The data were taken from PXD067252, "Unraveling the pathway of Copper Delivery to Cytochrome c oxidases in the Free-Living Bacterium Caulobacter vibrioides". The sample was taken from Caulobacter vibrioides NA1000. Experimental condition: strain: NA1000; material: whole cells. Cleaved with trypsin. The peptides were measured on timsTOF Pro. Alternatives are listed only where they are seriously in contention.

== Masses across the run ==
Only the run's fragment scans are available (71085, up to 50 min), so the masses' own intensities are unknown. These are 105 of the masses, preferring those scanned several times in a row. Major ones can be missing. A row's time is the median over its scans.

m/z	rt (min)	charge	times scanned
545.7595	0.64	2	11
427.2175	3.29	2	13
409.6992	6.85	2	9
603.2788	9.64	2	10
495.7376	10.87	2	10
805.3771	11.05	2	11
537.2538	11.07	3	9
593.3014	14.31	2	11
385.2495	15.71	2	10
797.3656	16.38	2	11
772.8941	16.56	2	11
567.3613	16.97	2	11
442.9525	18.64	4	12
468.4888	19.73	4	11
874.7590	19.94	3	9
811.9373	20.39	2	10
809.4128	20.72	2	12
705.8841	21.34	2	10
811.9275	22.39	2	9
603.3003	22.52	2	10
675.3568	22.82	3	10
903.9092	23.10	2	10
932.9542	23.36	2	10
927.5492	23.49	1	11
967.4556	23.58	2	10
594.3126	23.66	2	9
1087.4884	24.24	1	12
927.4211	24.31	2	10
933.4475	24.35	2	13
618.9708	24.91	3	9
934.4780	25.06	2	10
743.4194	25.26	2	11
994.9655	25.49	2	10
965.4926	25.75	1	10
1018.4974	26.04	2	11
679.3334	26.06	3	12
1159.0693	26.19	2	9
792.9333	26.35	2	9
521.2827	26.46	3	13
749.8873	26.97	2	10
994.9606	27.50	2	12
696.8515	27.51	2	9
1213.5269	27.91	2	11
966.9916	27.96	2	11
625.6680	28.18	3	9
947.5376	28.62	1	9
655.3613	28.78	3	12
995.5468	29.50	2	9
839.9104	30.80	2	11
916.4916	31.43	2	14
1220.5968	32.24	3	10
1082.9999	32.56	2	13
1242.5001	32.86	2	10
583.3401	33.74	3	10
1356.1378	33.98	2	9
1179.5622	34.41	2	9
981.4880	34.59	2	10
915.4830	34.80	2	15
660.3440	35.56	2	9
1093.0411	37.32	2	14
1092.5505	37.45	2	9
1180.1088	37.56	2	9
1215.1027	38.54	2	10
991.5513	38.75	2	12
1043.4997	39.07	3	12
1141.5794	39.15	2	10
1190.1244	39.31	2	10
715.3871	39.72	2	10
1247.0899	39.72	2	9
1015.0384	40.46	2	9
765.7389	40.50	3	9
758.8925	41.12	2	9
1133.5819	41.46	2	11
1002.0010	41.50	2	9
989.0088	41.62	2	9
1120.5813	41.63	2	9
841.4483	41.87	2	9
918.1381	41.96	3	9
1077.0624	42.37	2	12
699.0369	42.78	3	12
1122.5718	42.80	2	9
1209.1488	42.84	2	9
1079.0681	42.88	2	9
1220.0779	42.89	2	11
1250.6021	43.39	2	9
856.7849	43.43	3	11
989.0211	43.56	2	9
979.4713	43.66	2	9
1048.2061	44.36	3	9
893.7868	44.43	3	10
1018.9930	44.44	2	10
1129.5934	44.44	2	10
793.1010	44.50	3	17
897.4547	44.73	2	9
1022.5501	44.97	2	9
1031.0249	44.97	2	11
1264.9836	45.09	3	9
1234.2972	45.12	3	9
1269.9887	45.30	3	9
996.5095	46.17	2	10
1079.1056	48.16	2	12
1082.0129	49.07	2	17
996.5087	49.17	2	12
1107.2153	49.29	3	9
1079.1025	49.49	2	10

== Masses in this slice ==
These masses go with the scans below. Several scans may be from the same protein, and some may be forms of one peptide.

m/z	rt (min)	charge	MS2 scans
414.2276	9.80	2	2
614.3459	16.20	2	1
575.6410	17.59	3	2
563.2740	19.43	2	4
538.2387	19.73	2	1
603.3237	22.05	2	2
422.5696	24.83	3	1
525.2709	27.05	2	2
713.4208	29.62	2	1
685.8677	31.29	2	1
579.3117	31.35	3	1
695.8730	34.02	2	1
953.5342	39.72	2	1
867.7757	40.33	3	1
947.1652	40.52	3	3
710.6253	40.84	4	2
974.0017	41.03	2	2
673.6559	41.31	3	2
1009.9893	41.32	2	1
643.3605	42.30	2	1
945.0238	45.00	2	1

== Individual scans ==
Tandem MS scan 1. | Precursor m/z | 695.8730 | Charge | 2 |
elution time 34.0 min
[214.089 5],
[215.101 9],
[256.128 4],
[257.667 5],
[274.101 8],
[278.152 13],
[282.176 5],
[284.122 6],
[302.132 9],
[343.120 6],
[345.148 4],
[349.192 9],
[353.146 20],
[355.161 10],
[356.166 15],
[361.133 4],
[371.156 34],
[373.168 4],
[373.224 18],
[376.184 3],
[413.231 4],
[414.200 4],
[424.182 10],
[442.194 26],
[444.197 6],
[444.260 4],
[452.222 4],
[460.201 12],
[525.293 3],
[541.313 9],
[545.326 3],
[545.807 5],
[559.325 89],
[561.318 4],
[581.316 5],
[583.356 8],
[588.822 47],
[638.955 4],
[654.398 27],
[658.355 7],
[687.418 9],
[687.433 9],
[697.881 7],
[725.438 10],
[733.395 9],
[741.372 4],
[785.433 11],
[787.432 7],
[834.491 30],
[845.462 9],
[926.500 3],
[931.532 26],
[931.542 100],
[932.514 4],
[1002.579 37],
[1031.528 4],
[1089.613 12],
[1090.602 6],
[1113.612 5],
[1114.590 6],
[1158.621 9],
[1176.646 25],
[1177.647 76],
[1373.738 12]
Interpretation: DVSSAPFKPLAMK, confident, 99%
From: Feruloyl-CoA synthetase (CCNA_03446, A0A0H3CBL8)
Annotated peaks: 215.101 = b2; 256.128 = int(SAP); 278.152 = y2; 284.122 = b3-18; 302.132 = b3; 349.192 = y3; 371.156 = b4-18; 373.224 = int(PFK); 442.194 = b5-18; 444.260 = y4-18; 460.201 = b5; 559.325 = y5; 583.356 = int(PFKPL); 588.822 = y11(2+); 654.398 = int(PFKPLA); 687.418 = y6; 834.491 = y7; 931.542 = y8; 1002.579 = y9; 1089.613 = y10; 1113.612 = b11; 1158.621 = y11-18; 1176.646 = y11

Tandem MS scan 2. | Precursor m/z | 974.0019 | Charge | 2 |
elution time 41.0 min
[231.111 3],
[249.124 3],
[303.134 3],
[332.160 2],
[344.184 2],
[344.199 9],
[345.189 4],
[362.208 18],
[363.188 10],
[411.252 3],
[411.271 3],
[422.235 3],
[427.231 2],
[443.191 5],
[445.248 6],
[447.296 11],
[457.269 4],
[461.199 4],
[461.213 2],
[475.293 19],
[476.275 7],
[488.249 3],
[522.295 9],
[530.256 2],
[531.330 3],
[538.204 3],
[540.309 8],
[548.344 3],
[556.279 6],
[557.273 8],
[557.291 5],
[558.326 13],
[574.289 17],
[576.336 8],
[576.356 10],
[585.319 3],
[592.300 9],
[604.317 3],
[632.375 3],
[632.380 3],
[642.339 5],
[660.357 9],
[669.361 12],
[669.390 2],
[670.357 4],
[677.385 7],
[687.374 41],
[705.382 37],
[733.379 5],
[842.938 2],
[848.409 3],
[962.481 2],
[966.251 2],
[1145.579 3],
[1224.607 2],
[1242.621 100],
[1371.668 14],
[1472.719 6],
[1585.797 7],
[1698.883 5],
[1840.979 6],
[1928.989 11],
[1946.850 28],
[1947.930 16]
Interpretation: FTILTEPPSIDAGEITDK, confident, 99%
From: Feruloyl-CoA synthetase (CCNA_03446, A0A0H3CBL8)
Annotated peaks: 231.111 = b2-18; 249.124 = b2; 344.184 = int(LTE); 344.199 = b3-18; 362.208 = b3; 363.188 = y3; 447.296 = a4; 457.269 = int(ILTE); 475.293 = b4; 476.275 = y4; 548.344 = a5; 558.326 = b5-18; 576.336 = b5; 677.385 = a6; 687.374 = b6-18; 705.382 = b6; 733.379 = y7; 848.409 = y8; 1145.579 = y11; 1224.607 = y12-18; 1242.621 = y12; 1371.668 = y13; 1472.719 = y14; 1585.797 = y15; 1698.883 = y16

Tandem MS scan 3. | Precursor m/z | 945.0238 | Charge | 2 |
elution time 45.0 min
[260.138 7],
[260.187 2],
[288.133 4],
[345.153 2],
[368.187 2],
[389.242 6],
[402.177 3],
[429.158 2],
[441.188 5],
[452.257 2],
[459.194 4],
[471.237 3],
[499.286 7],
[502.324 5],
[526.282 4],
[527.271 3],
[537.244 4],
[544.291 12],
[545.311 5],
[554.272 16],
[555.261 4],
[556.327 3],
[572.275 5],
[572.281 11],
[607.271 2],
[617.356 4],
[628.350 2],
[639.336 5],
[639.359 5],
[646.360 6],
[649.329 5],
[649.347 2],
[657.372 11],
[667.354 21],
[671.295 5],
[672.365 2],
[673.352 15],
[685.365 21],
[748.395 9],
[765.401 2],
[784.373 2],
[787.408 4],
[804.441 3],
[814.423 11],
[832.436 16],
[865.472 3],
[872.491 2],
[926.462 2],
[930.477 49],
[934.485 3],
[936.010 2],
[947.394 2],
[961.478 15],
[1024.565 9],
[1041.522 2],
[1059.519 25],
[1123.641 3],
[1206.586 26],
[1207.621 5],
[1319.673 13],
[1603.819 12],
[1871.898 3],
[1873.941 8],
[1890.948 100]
Interpretation: [Gln->pyro-Glu]-QVQINTVVPALAPAEVEK, probable, 90%
From: AcrB-family cation/multidrug efflux pump (CCNA_02809, A0A0H3CBK5)
Annotated peaks: 452.257 = b4; 649.329 = b6-18; 667.354 = b6; 672.365 = y6; 748.395 = b7-18; 865.472 = b8; 936.010 = precursor-18(2+); 1024.565 = y10; 1123.641 = y11

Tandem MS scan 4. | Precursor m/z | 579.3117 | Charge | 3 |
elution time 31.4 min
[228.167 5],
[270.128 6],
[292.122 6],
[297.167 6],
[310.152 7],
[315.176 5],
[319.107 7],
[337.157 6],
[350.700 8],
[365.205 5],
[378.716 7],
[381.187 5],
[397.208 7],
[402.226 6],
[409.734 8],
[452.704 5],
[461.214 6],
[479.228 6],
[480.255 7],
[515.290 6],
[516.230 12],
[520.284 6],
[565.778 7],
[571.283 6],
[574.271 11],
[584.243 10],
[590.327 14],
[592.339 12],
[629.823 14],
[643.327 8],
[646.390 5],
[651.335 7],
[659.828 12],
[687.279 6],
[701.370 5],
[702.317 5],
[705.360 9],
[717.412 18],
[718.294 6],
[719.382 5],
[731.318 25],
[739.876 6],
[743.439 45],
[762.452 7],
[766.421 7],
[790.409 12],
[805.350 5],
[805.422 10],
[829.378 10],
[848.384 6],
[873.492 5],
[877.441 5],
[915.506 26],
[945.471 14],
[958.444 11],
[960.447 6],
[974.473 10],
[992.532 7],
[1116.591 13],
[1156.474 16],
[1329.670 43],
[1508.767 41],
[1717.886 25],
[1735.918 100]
Interpretation: KVTAHAHGGDGINAFLK, probable, 90%
From: Imidazolonepropionase-related amidohydrolase (CCNA_00302, A0A0H3C5L3)
Annotated peaks: 228.167 = b2; 310.152 = int(TAH); 381.187 = int(TAHA); 479.228 = b10-17(2+); 520.284 = b5-17; 592.339 = y5; 629.823 = b13(2+); 659.828 = y13-18(2+); 762.452 = y7; 974.473 = b10; 1329.670 = b14; 1508.767 = y15; 1735.918 = precursor

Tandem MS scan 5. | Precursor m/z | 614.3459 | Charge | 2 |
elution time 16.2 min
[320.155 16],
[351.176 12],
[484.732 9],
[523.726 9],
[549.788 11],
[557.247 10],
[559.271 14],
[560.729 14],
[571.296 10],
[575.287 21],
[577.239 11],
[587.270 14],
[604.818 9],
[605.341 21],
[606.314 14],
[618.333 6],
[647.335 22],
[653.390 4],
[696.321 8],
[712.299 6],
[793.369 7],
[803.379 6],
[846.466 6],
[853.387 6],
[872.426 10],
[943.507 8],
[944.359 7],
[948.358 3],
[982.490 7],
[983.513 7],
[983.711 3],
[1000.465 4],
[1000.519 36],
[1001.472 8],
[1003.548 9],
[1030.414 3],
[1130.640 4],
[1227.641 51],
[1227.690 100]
Interpretation: VKGPTVAAGYHK, probable, 90%
From: Feruloyl-CoA synthetase (CCNA_03446, A0A0H3CBL8)
Annotated peaks: 575.287 = y5; 605.341 = precursor-18(2+); 653.390 = b7; 943.507 = y9; 983.513 = y10-17; 1000.519 = y10; 1227.690 = precursor

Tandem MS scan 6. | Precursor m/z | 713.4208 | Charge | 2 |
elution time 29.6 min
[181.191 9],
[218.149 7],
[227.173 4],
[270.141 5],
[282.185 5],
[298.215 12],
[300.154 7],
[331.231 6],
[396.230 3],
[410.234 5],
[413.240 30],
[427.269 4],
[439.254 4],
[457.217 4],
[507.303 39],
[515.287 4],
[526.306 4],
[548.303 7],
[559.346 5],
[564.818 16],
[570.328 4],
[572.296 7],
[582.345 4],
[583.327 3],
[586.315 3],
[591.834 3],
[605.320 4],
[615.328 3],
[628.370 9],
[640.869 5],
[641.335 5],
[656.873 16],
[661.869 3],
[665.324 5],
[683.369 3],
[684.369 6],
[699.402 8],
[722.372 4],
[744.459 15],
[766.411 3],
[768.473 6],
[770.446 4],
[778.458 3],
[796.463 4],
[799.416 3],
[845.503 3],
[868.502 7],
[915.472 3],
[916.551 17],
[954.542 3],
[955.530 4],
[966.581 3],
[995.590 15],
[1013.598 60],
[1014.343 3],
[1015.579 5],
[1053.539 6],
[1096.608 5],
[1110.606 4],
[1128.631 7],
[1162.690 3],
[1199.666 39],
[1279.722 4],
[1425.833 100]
Interpretation: LLADPATGKVEIAK, confident, 99%
From: Imidazolonepropionase-related amidohydrolase (CCNA_00302, A0A0H3C5L3)
Annotated peaks: 218.149 = y2; 227.173 = b2; 298.215 = b3; 300.154 = int(LAD); 331.231 = y3; 413.240 = b4; 507.303 = y10(2+); 548.303 = b11(2+); 559.346 = y5; 564.818 = y11(2+); 656.873 = y13(2+); 744.459 = y7; 845.503 = y8; 916.551 = y9; 995.590 = y10-18; 1013.598 = y10; 1110.606 = y11-18; 1128.631 = y11; 1199.666 = y12; 1279.722 = b13; 1425.833 = precursor

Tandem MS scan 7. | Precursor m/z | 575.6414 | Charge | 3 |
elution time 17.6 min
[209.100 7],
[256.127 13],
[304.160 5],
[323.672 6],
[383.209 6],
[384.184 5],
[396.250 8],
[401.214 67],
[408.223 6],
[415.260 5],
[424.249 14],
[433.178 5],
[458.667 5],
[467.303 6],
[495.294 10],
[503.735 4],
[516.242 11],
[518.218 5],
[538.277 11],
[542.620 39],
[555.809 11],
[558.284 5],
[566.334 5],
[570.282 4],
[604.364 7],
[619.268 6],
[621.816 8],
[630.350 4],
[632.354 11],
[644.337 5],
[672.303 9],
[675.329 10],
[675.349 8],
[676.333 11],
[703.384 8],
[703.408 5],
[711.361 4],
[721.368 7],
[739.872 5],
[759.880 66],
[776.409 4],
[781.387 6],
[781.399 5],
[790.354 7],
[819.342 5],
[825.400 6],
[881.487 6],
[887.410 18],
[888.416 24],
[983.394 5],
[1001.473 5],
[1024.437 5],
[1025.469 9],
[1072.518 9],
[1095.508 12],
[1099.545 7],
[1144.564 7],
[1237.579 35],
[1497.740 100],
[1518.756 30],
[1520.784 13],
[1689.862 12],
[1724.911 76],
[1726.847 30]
Interpretation: VKGPTVAAGYHKDPER, confident, 99%
From: Feruloyl-CoA synthetase (CCNA_03446, A0A0H3CBL8)
Annotated peaks: 304.160 = y2; 383.209 = y3-18; 384.184 = y3-17; 401.214 = y3; 516.242 = y4; 542.620 = y15(3+); 621.816 = y11(2+); 644.337 = y5; 781.399 = y6; 1001.473 = y8; 1072.518 = y9; 1497.740 = y14; 1724.911 = precursor
Probably co-isolated: AHPAIAAAHPDHHPER (3+, m/z 576.29): 538.277 = y4; 632.354 = b7; 675.329 = y5; 703.384 = b8; 887.410 = y7; 1095.508 = y9; 1237.579 = y11; 1518.756 = y14

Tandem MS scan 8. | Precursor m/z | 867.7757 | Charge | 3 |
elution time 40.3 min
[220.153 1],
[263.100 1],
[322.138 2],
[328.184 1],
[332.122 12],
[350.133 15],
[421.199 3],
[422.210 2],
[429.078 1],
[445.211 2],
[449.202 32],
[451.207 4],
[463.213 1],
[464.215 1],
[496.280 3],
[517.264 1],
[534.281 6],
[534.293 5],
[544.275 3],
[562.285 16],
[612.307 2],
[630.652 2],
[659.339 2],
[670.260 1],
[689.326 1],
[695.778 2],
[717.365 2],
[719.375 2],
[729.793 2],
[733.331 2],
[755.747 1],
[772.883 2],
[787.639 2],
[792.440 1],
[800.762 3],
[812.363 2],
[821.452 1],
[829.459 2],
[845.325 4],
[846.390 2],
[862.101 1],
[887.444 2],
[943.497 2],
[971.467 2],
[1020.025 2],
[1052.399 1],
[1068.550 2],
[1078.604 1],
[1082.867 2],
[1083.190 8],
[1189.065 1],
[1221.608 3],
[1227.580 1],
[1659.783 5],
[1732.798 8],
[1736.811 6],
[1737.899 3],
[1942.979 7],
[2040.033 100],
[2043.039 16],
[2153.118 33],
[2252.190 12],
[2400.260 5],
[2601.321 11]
Interpretation: DSFVLPGLIDSHVHLTGQQNPNGR, probable, 90%
From: Imidazolonepropionase-related amidohydrolase (CCNA_00302, A0A0H3C5L3)
Annotated peaks: 322.138 = a3; 332.122 = b3-18; 350.133 = b3; 449.202 = b4; 534.293 = a5; 544.275 = b5-18; 562.285 = b5; 659.339 = b6; 772.883 = y14(2+); 862.101 = precursor-17(3+); 971.467 = y9; 1068.550 = y20-17(2+); 1221.608 = y11; 1659.783 = y15; 1942.979 = y18; 2040.033 = y19; 2153.118 = y20; 2252.190 = y21; 2601.321 = precursor

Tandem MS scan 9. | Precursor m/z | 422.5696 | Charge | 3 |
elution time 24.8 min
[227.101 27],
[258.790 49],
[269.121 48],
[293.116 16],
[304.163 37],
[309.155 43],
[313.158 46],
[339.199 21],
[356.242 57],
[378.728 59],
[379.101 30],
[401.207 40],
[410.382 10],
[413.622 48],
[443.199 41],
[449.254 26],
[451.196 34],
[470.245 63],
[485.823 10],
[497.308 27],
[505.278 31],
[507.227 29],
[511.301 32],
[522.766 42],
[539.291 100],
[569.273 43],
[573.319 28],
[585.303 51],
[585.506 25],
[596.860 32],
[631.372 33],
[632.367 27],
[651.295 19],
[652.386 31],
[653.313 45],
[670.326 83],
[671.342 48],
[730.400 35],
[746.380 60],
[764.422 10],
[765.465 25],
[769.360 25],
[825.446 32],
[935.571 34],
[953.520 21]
Interpretation: IQALAVAETGHR, probable, 90%
From: Feruloyl-CoA synthetase (CCNA_03446, A0A0H3CBL8)
Annotated peaks: 470.245 = y4; 497.308 = b5; 653.313 = y6-17; 670.326 = y6; 953.520 = y9

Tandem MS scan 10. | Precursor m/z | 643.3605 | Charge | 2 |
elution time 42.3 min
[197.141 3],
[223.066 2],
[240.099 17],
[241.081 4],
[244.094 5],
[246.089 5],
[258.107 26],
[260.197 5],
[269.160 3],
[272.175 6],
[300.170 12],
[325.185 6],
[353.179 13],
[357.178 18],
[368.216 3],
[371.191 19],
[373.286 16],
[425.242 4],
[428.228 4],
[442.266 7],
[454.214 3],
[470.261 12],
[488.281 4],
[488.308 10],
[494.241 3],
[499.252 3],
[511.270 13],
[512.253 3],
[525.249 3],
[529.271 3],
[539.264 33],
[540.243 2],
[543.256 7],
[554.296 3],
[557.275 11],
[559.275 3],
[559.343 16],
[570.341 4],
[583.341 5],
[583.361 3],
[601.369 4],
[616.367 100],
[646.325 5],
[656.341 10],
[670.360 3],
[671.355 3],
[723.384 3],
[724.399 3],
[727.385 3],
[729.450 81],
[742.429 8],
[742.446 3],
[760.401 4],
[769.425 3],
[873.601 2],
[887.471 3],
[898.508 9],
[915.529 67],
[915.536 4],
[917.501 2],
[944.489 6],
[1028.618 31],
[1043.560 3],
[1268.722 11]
Interpretation: EQIWLGADLIK, confident, 99%
From: Imidazolonepropionase-related amidohydrolase (CCNA_00302, A0A0H3C5L3)
Annotated peaks: 240.099 = b2-18; 241.081 = b2-17; 244.094 = int(GAD); 258.107 = b2; 260.197 = y2; 300.170 = y6-17(2+); 353.179 = b3-18; 357.178 = int(LGAD); 371.191 = b3; 373.286 = y3; 428.228 = int(QIW); 488.308 = y4; 539.264 = b4-18; 540.243 = b4-17; 557.275 = b4; 559.343 = y5; 616.367 = y6; 670.360 = b5; 727.385 = b6; 729.450 = y7; 898.508 = y8-17; 915.529 = y8; 1028.618 = y9

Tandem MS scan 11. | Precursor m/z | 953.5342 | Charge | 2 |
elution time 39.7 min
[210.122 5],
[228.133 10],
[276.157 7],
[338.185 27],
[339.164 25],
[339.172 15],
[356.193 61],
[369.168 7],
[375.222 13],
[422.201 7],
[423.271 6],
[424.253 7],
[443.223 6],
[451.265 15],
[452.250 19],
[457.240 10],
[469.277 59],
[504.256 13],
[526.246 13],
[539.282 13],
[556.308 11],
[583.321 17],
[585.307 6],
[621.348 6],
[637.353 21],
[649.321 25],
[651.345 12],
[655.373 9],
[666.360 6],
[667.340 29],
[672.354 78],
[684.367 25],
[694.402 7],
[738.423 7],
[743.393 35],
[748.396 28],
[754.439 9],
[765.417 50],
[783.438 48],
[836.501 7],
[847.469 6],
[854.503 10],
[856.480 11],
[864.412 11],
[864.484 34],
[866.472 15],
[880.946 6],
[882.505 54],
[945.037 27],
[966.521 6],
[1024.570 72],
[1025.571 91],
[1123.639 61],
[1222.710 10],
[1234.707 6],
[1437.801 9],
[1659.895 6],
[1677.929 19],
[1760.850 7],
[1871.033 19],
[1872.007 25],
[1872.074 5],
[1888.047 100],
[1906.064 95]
Compared with scan 3, this peptide measures about 17.02 Da heavier. Shared peaks include scan 3's y6, y10 and y11. Shifted by that mass: scan 3's b4 to 469.277, b6 to 684.367, b8 to 882.505.
Interpretation: QVQINTVVPALAPAEVEK, confident, 99%
From: AcrB-family cation/multidrug efflux pump (CCNA_02809, A0A0H3CBK5)
Annotated peaks: 210.122 = b2-18; 228.133 = b2; 276.157 = y2; 338.185 = b3-18; 339.164 = b3-17; 356.193 = b3; 375.222 = y3; 451.265 = b4-18; 452.250 = b4-17; 457.240 = int(QINT); 469.277 = b4; 583.321 = b5; 666.360 = b6-18; 667.340 = b6-17; 672.354 = y6; 684.367 = b6; 743.393 = y7; 765.417 = b7-18; 783.438 = b7; 856.480 = y8; 864.484 = b8-18; 882.505 = b8; 945.037 = precursor-17(2+); 1024.570 = y10; 1025.571 = y10 13C; 1123.639 = y11; 1222.710 = y12; 1234.707 = b12; 1437.801 = y14; 1906.064 = precursor

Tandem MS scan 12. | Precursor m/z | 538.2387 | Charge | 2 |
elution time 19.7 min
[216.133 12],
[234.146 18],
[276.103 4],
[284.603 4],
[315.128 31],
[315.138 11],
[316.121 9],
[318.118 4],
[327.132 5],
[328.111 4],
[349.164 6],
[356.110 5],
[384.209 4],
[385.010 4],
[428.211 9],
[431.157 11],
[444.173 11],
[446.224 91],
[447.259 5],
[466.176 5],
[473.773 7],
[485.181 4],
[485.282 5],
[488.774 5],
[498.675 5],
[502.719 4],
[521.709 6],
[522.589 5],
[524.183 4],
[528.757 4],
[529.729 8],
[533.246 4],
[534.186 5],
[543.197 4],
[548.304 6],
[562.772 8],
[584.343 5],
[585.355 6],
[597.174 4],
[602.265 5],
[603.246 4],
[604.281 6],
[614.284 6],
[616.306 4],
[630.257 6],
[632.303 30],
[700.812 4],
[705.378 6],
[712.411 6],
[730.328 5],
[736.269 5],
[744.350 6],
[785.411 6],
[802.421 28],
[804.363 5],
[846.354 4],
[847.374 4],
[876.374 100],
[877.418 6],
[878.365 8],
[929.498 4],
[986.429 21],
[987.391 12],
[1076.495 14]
Interpretation: AQDEWPDSK, confident, 99%
From: AcrB-family cation/multidrug efflux pump (CCNA_02809, A0A0H3CBK5)
Annotated peaks: 216.133 = y2-18; 234.146 = y2; 315.128 = b3; 428.211 = y4-18; 431.157 = int(DEW); 444.173 = b4; 446.224 = y4; 502.719 = y8(2+); 529.729 = precursor-17(2+); 630.257 = b5; 632.303 = y5; 876.374 = y7; 986.429 = y8-18

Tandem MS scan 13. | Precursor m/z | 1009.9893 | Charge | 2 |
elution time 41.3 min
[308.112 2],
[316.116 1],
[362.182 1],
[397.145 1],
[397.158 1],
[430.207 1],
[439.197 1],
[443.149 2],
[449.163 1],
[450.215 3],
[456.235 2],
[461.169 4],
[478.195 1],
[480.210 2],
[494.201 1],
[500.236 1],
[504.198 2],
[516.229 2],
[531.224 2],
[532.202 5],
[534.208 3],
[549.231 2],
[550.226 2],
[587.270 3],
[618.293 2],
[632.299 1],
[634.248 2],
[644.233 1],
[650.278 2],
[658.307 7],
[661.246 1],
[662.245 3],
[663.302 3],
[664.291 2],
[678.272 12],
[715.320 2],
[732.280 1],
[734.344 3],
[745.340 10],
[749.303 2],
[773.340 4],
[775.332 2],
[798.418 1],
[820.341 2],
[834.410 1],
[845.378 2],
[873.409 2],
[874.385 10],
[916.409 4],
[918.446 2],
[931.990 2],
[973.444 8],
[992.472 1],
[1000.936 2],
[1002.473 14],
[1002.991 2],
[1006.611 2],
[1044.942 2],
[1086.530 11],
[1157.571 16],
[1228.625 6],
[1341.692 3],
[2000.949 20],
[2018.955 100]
Interpretation: QFSDAELAAIVESAHSMGR, probable, 90%
From: Imidazolonepropionase-related amidohydrolase (CCNA_00302, A0A0H3C5L3)
Annotated peaks: 316.116 = int(DAE); 450.215 = y4; 461.169 = b4-17; 478.195 = b4; 531.224 = b5-18; 532.202 = b5-17; 549.231 = b5; 587.270 = y5; 650.278 = a6; 658.307 = y6; 661.246 = b6-17; 678.272 = b6; 745.340 = y7; 773.340 = b7-18; 845.378 = b8-17; 874.385 = y8; 916.409 = b9-17; 973.444 = y9; 1086.530 = y10; 1157.571 = y11; 1228.625 = y12; 1341.692 = y13; 2018.955 = precursor

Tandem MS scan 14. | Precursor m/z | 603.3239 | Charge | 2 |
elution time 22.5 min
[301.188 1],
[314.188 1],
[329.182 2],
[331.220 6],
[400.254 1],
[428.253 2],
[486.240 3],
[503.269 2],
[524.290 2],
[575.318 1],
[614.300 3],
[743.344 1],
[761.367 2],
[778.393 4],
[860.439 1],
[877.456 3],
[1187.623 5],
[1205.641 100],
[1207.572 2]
Interpretation: ASGLVFQGDRR, confident, 99%
From: AcrB-family cation/multidrug efflux pump (CCNA_02809, A0A0H3CBK5)
Annotated peaks: 301.188 = a4; 314.188 = y2-17; 329.182 = b4; 331.220 = y2; 400.254 = a5; 428.253 = b5; 486.240 = y4-17; 503.269 = y4; 524.290 = y9(2+); 575.318 = b6; 614.300 = y5-17; 761.367 = y6-17; 778.393 = y6; 860.439 = y7-17; 877.456 = y7; 1205.641 = precursor

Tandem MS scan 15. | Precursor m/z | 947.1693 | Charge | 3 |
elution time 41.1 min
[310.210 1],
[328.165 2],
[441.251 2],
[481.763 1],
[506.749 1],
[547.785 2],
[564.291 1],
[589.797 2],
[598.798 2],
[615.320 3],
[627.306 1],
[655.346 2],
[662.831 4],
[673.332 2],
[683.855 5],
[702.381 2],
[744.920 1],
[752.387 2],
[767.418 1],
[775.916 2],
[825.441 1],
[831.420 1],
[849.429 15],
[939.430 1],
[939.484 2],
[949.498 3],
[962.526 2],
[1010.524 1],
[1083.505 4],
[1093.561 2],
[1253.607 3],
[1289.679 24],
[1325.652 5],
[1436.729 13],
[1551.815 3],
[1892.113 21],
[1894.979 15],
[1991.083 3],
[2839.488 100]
Interpretation: LPEATRNDLDAIGALPVMLPHGASAGPR, probable, 90%
From: AcrB-family cation/multidrug efflux pump (CCNA_02809, A0A0H3CBK5)
Annotated peaks: 441.251 = int(LPVM); 481.763 = y10(2+); 589.797 = b11-18(2+); 598.798 = b11(2+); 615.320 = y7; 655.346 = b12(2+); 683.855 = b13(2+); 752.387 = y8; 775.916 = b15(2+); 831.420 = y9-18; 849.429 = y9; 939.484 = b18(2+); 962.526 = y10; 1010.524 = b9; 1093.561 = y11; 1289.679 = y13; 1991.083 = b19; 2839.488 = precursor

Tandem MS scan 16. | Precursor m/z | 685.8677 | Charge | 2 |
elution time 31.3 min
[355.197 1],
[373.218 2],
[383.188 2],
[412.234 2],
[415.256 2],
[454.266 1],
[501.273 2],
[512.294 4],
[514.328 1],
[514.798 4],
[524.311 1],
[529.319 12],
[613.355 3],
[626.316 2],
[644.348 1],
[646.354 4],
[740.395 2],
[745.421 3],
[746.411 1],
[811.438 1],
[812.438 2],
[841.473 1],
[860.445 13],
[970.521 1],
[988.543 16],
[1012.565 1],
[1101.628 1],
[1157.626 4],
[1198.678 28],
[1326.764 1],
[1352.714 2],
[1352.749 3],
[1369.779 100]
Interpretation: GDPLKDVTELQR, confident, 99%
From: Imidazolonepropionase-related amidohydrolase (CCNA_00302, A0A0H3C5L3)
Annotated peaks: 355.197 = a4; 373.218 = y6(2+); 383.188 = b4; 454.266 = int(DPLK); 626.316 = b6; 646.354 = y5; 745.421 = y6; 860.445 = y7; 970.521 = y8-18; 988.543 = y8; 1101.628 = y9; 1198.678 = y10
Probably co-isolated: VIESLALDPTRR (2+, m/z 685.39): 529.319 = y4; 613.355 = b6; 644.348 = y5; 841.473 = b8; 1157.626 = y10

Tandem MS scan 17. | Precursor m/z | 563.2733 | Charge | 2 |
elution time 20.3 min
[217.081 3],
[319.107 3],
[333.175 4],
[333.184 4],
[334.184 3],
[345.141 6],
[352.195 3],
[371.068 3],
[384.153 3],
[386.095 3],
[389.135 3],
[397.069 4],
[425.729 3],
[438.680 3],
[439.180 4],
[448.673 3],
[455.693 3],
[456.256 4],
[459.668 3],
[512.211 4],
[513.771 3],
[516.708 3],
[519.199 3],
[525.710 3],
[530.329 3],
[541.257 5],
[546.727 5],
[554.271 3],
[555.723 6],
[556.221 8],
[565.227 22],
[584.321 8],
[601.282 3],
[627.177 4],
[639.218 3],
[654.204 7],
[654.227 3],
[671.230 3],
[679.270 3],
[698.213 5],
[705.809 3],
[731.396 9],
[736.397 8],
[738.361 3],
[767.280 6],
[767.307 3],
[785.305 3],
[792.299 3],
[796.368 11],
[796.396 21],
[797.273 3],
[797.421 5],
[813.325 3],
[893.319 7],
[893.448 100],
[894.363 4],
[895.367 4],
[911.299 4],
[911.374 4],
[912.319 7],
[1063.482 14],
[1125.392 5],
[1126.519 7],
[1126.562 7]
Interpretation: MTPPDGASPPR, possible, 60%
From: Feruloyl-CoA synthetase (CCNA_03446, A0A0H3CBL8), if the peptide is right
Annotated peaks: 352.195 = y3-17; 456.256 = y4; 554.271 = precursor-18(2+); 584.321 = y6; 796.396 = y8; 893.448 = y9

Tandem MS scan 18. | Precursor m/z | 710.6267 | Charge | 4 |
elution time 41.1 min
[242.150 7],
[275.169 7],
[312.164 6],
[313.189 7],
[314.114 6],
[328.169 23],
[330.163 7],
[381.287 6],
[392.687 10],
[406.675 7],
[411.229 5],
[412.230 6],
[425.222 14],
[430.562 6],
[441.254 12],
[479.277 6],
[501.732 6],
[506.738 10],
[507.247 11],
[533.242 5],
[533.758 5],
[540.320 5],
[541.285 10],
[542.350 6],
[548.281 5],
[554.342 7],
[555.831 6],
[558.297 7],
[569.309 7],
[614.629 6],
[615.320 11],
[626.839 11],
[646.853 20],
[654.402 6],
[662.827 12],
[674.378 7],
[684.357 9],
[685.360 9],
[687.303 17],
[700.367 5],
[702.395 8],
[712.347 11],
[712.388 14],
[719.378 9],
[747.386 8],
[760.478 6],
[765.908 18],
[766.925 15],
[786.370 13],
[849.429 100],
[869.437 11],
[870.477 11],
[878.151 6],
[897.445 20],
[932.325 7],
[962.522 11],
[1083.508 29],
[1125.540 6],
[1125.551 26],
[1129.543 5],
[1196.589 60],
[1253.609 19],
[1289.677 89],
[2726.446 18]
Same neutral mass as scan 15, at another charge and at about the same time. Recurring here: scan 15's y7, y9, y10 and y13.
Interpretation: LPEATRNDLDAIGALPVMLPHGASAGPR, probable, 90%
From: AcrB-family cation/multidrug efflux pump (CCNA_02809, A0A0H3CBK5)
Annotated peaks: 242.150 = int(AIG); 312.164 = y3-17; 313.189 = int(AIGA); 328.169 = int(PVM); 411.229 = b4; 425.222 = y9(2+); 430.562 = y13(3+); 441.254 = int(LPVM); 558.297 = y6; 615.320 = y7; 719.378 = b14(2+); 765.908 = y16(2+); 849.429 = y9; 897.445 = b8; 962.522 = y10; 1125.551 = b10; 1196.589 = b11; 1289.677 = y13; 2726.446 = y27

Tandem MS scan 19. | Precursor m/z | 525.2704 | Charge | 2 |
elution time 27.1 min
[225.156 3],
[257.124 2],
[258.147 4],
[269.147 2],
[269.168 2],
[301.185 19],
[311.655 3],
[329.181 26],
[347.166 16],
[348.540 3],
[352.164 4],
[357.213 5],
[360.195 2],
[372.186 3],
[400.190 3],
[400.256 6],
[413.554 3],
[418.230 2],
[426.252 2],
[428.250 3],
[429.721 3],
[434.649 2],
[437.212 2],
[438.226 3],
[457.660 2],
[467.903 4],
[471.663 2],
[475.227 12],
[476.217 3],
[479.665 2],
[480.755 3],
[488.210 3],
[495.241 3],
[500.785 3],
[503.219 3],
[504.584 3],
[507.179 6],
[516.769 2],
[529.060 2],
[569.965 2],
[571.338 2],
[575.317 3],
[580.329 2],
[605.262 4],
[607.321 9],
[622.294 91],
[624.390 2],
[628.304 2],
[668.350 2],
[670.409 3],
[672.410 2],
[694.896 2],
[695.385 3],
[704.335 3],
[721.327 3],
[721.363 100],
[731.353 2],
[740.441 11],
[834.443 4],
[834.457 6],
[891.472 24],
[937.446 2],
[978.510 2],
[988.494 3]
Relative to scan 14, the neutral mass is about 156.11 Da lighter. Shared peaks include that scan's b4, b5 and b6. Shifted by that mass: that scan's y4 to 347.166 (y3 here), y6 to 622.294 (y5 here), y7 to 721.363 (y6 here).
Interpretation: ASGLVFQGDR, confident, 99%
From: AcrB-family cation/multidrug efflux pump (CCNA_02809, A0A0H3CBK5)
Annotated peaks: 258.147 = int(SGL); 301.185 = a4; 311.655 = y5(2+); 329.181 = b4; 347.166 = y3; 357.213 = int(SGLV); 400.256 = a5; 428.250 = b5; 475.227 = y4; 480.755 = y9-18(2+); 516.769 = precursor-17(2+); 575.317 = b6; 605.262 = y5-17; 622.294 = y5; 704.335 = y6-17; 721.363 = y6; 834.443 = y7; 891.472 = y8; 978.510 = y9

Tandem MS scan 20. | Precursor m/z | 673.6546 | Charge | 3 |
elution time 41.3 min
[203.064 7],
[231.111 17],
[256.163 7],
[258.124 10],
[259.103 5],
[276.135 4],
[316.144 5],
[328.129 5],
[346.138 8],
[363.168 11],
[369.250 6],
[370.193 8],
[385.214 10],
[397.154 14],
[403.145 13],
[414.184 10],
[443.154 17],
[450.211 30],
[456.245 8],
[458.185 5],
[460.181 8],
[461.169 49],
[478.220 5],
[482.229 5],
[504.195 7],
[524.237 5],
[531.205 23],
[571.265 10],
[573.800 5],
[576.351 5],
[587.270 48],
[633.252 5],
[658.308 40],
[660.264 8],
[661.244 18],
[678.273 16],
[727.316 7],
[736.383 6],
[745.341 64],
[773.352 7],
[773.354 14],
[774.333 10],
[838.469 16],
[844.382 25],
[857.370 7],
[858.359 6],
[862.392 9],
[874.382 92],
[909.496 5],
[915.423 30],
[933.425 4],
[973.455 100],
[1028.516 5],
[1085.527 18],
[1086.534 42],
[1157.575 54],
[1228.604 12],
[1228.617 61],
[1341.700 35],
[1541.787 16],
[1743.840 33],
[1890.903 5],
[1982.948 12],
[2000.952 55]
Same neutral mass as scan 13, in a different charge state and at about the same time. The peaks in common include that scan's y6, y7, y8, y9, y10, y11, y12 and y13.
Interpretation: QFSDAELAAIVESAHSMGR, confident, 99%
From: Imidazolonepropionase-related amidohydrolase (CCNA_00302, A0A0H3C5L3)
Annotated peaks: 203.064 = int(SD); 258.124 = b2-18; 259.103 = b2-17; 276.135 = b2; 346.138 = b3-17; 363.168 = b3; 369.250 = int(LAAI); 403.145 = int(SDAE); 450.211 = y4; 460.181 = b4-18; 461.169 = b4-17; 478.220 = y9-18(2+); 587.270 = y5; 658.308 = y6; 660.264 = b6-18; 661.244 = b6-17; 678.273 = b6; 745.341 = y7; 773.352 = b7-18; 774.333 = b7-17; 844.382 = b8-18; 857.370 = y8-17; 862.392 = b8; 874.382 = y8; 915.423 = b9-18; 933.425 = b9; 973.455 = y9; 1028.516 = b10-18; 1086.534 = y10; 1157.575 = y11; 1228.604 = y12; 1341.700 = y13; 1541.787 = y15; 1743.840 = y17; 1890.903 = y18

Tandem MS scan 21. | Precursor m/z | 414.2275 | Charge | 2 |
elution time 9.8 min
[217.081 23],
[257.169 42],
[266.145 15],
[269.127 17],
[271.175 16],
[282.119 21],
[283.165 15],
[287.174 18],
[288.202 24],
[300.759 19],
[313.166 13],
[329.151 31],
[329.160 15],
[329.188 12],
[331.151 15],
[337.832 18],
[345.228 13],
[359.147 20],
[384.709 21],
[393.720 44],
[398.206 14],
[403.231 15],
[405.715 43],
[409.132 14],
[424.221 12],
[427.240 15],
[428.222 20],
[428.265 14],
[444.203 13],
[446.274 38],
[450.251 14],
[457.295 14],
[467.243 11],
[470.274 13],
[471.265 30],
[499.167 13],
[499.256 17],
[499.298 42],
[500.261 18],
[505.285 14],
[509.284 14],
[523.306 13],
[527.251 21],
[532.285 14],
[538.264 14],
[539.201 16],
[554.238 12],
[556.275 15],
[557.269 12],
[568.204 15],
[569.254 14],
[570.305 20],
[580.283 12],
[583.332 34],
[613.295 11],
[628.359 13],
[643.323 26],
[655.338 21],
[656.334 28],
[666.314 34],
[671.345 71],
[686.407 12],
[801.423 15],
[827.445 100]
Interpretation: RGDVAGPR, confident, 98%
From: Imidazolonepropionase-related amidohydrolase (CCNA_00302, A0A0H3C5L3)
Annotated peaks: 329.160 = b3; 329.188 = y3; 405.715 = precursor-17(2+); 428.222 = b4; 471.265 = a5; 499.256 = b5; 499.298 = y5; 538.264 = b6-18; 556.275 = b6; 671.345 = y7; 827.445 = precursor

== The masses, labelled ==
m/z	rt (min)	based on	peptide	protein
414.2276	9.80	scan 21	RGDVAGPR	Imidazolonepropionase-related amidohydrolase (A0A0H3C5L3)
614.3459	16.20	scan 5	VKGPTVAAGYHK	Feruloyl-CoA synthetase (A0A0H3CBL8)
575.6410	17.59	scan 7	VKGPTVAAGYHKDPER	Feruloyl-CoA synthetase (A0A0H3CBL8)
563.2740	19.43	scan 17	MTPPDGASPPR (uncertain)	Feruloyl-CoA synthetase (A0A0H3CBL8), if the peptide is right
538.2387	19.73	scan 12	AQDEWPDSK	AcrB-family cation/multidrug efflux pump (A0A0H3CBK5)
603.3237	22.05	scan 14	ASGLVFQGDRR	AcrB-family cation/multidrug efflux pump (A0A0H3CBK5)
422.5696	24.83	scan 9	IQALAVAETGHR	Feruloyl-CoA synthetase (A0A0H3CBL8)
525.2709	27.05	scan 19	ASGLVFQGDR	AcrB-family cation/multidrug efflux pump (A0A0H3CBK5)
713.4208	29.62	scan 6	LLADPATGKVEIAK	Imidazolonepropionase-related amidohydrolase (A0A0H3C5L3)
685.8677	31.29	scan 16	GDPLKDVTELQR	Imidazolonepropionase-related amidohydrolase (A0A0H3C5L3)
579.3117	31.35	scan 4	KVTAHAHGGDGINAFLK	Imidazolonepropionase-related amidohydrolase (A0A0H3C5L3)
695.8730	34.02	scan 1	DVSSAPFKPLAMK	Feruloyl-CoA synthetase (A0A0H3CBL8)
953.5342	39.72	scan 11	QVQINTVVPALAPAEVEK	AcrB-family cation/multidrug efflux pump (A0A0H3CBK5)
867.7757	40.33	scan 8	DSFVLPGLIDSHVHLTGQQNPNGR	Imidazolonepropionase-related amidohydrolase (A0A0H3C5L3)
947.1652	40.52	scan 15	LPEATRNDLDAIGALPVMLPHGASAGPR	AcrB-family cation/multidrug efflux pump (A0A0H3CBK5)
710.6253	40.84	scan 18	LPEATRNDLDAIGALPVMLPHGASAGPR	AcrB-family cation/multidrug efflux pump (A0A0H3CBK5)
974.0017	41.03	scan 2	FTILTEPPSIDAGEITDK	Feruloyl-CoA synthetase (A0A0H3CBL8)
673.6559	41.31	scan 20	QFSDAELAAIVESAHSMGR	Imidazolonepropionase-related amidohydrolase (A0A0H3C5L3)
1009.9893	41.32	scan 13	QFSDAELAAIVESAHSMGR	Imidazolonepropionase-related amidohydrolase (A0A0H3C5L3)
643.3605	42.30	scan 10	EQIWLGADLIK	Imidazolonepropionase-related amidohydrolase (A0A0H3C5L3)
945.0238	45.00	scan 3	[Gln->pyro-Glu]-QVQINTVVPALAPAEVEK	AcrB-family cation/multidrug efflux pump (A0A0H3CBK5)

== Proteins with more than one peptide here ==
- Scans 1, 2, 5, 7 and 9: 5 peptides of Feruloyl-CoA synthetase (CCNA_03446, A0A0H3CBL8). These scans cover residues 12-24, 368-379, 429-444 and 573-590 of its 621 residues. Scan 17 may belong here too.
- Scans 3, 11, 12, 14, 15, 18 and 19: 5 peptides of AcrB-family cation/multidrug efflux pump (CCNA_02809, A0A0H3CBK5). These scans cover residues 46-63, 657-665, 782-792 and 799-826 of its 1080 residues.
- Scans 4, 6, 8, 10, 13, 16, 20 and 21: 7 peptides of Imidazolonepropionase-related amidohydrolase (CCNA_00302, A0A0H3C5L3). These scans cover residues 34-47, 76-99, 148-155, 201-211, 229-264 and 406-417 of its 429 residues.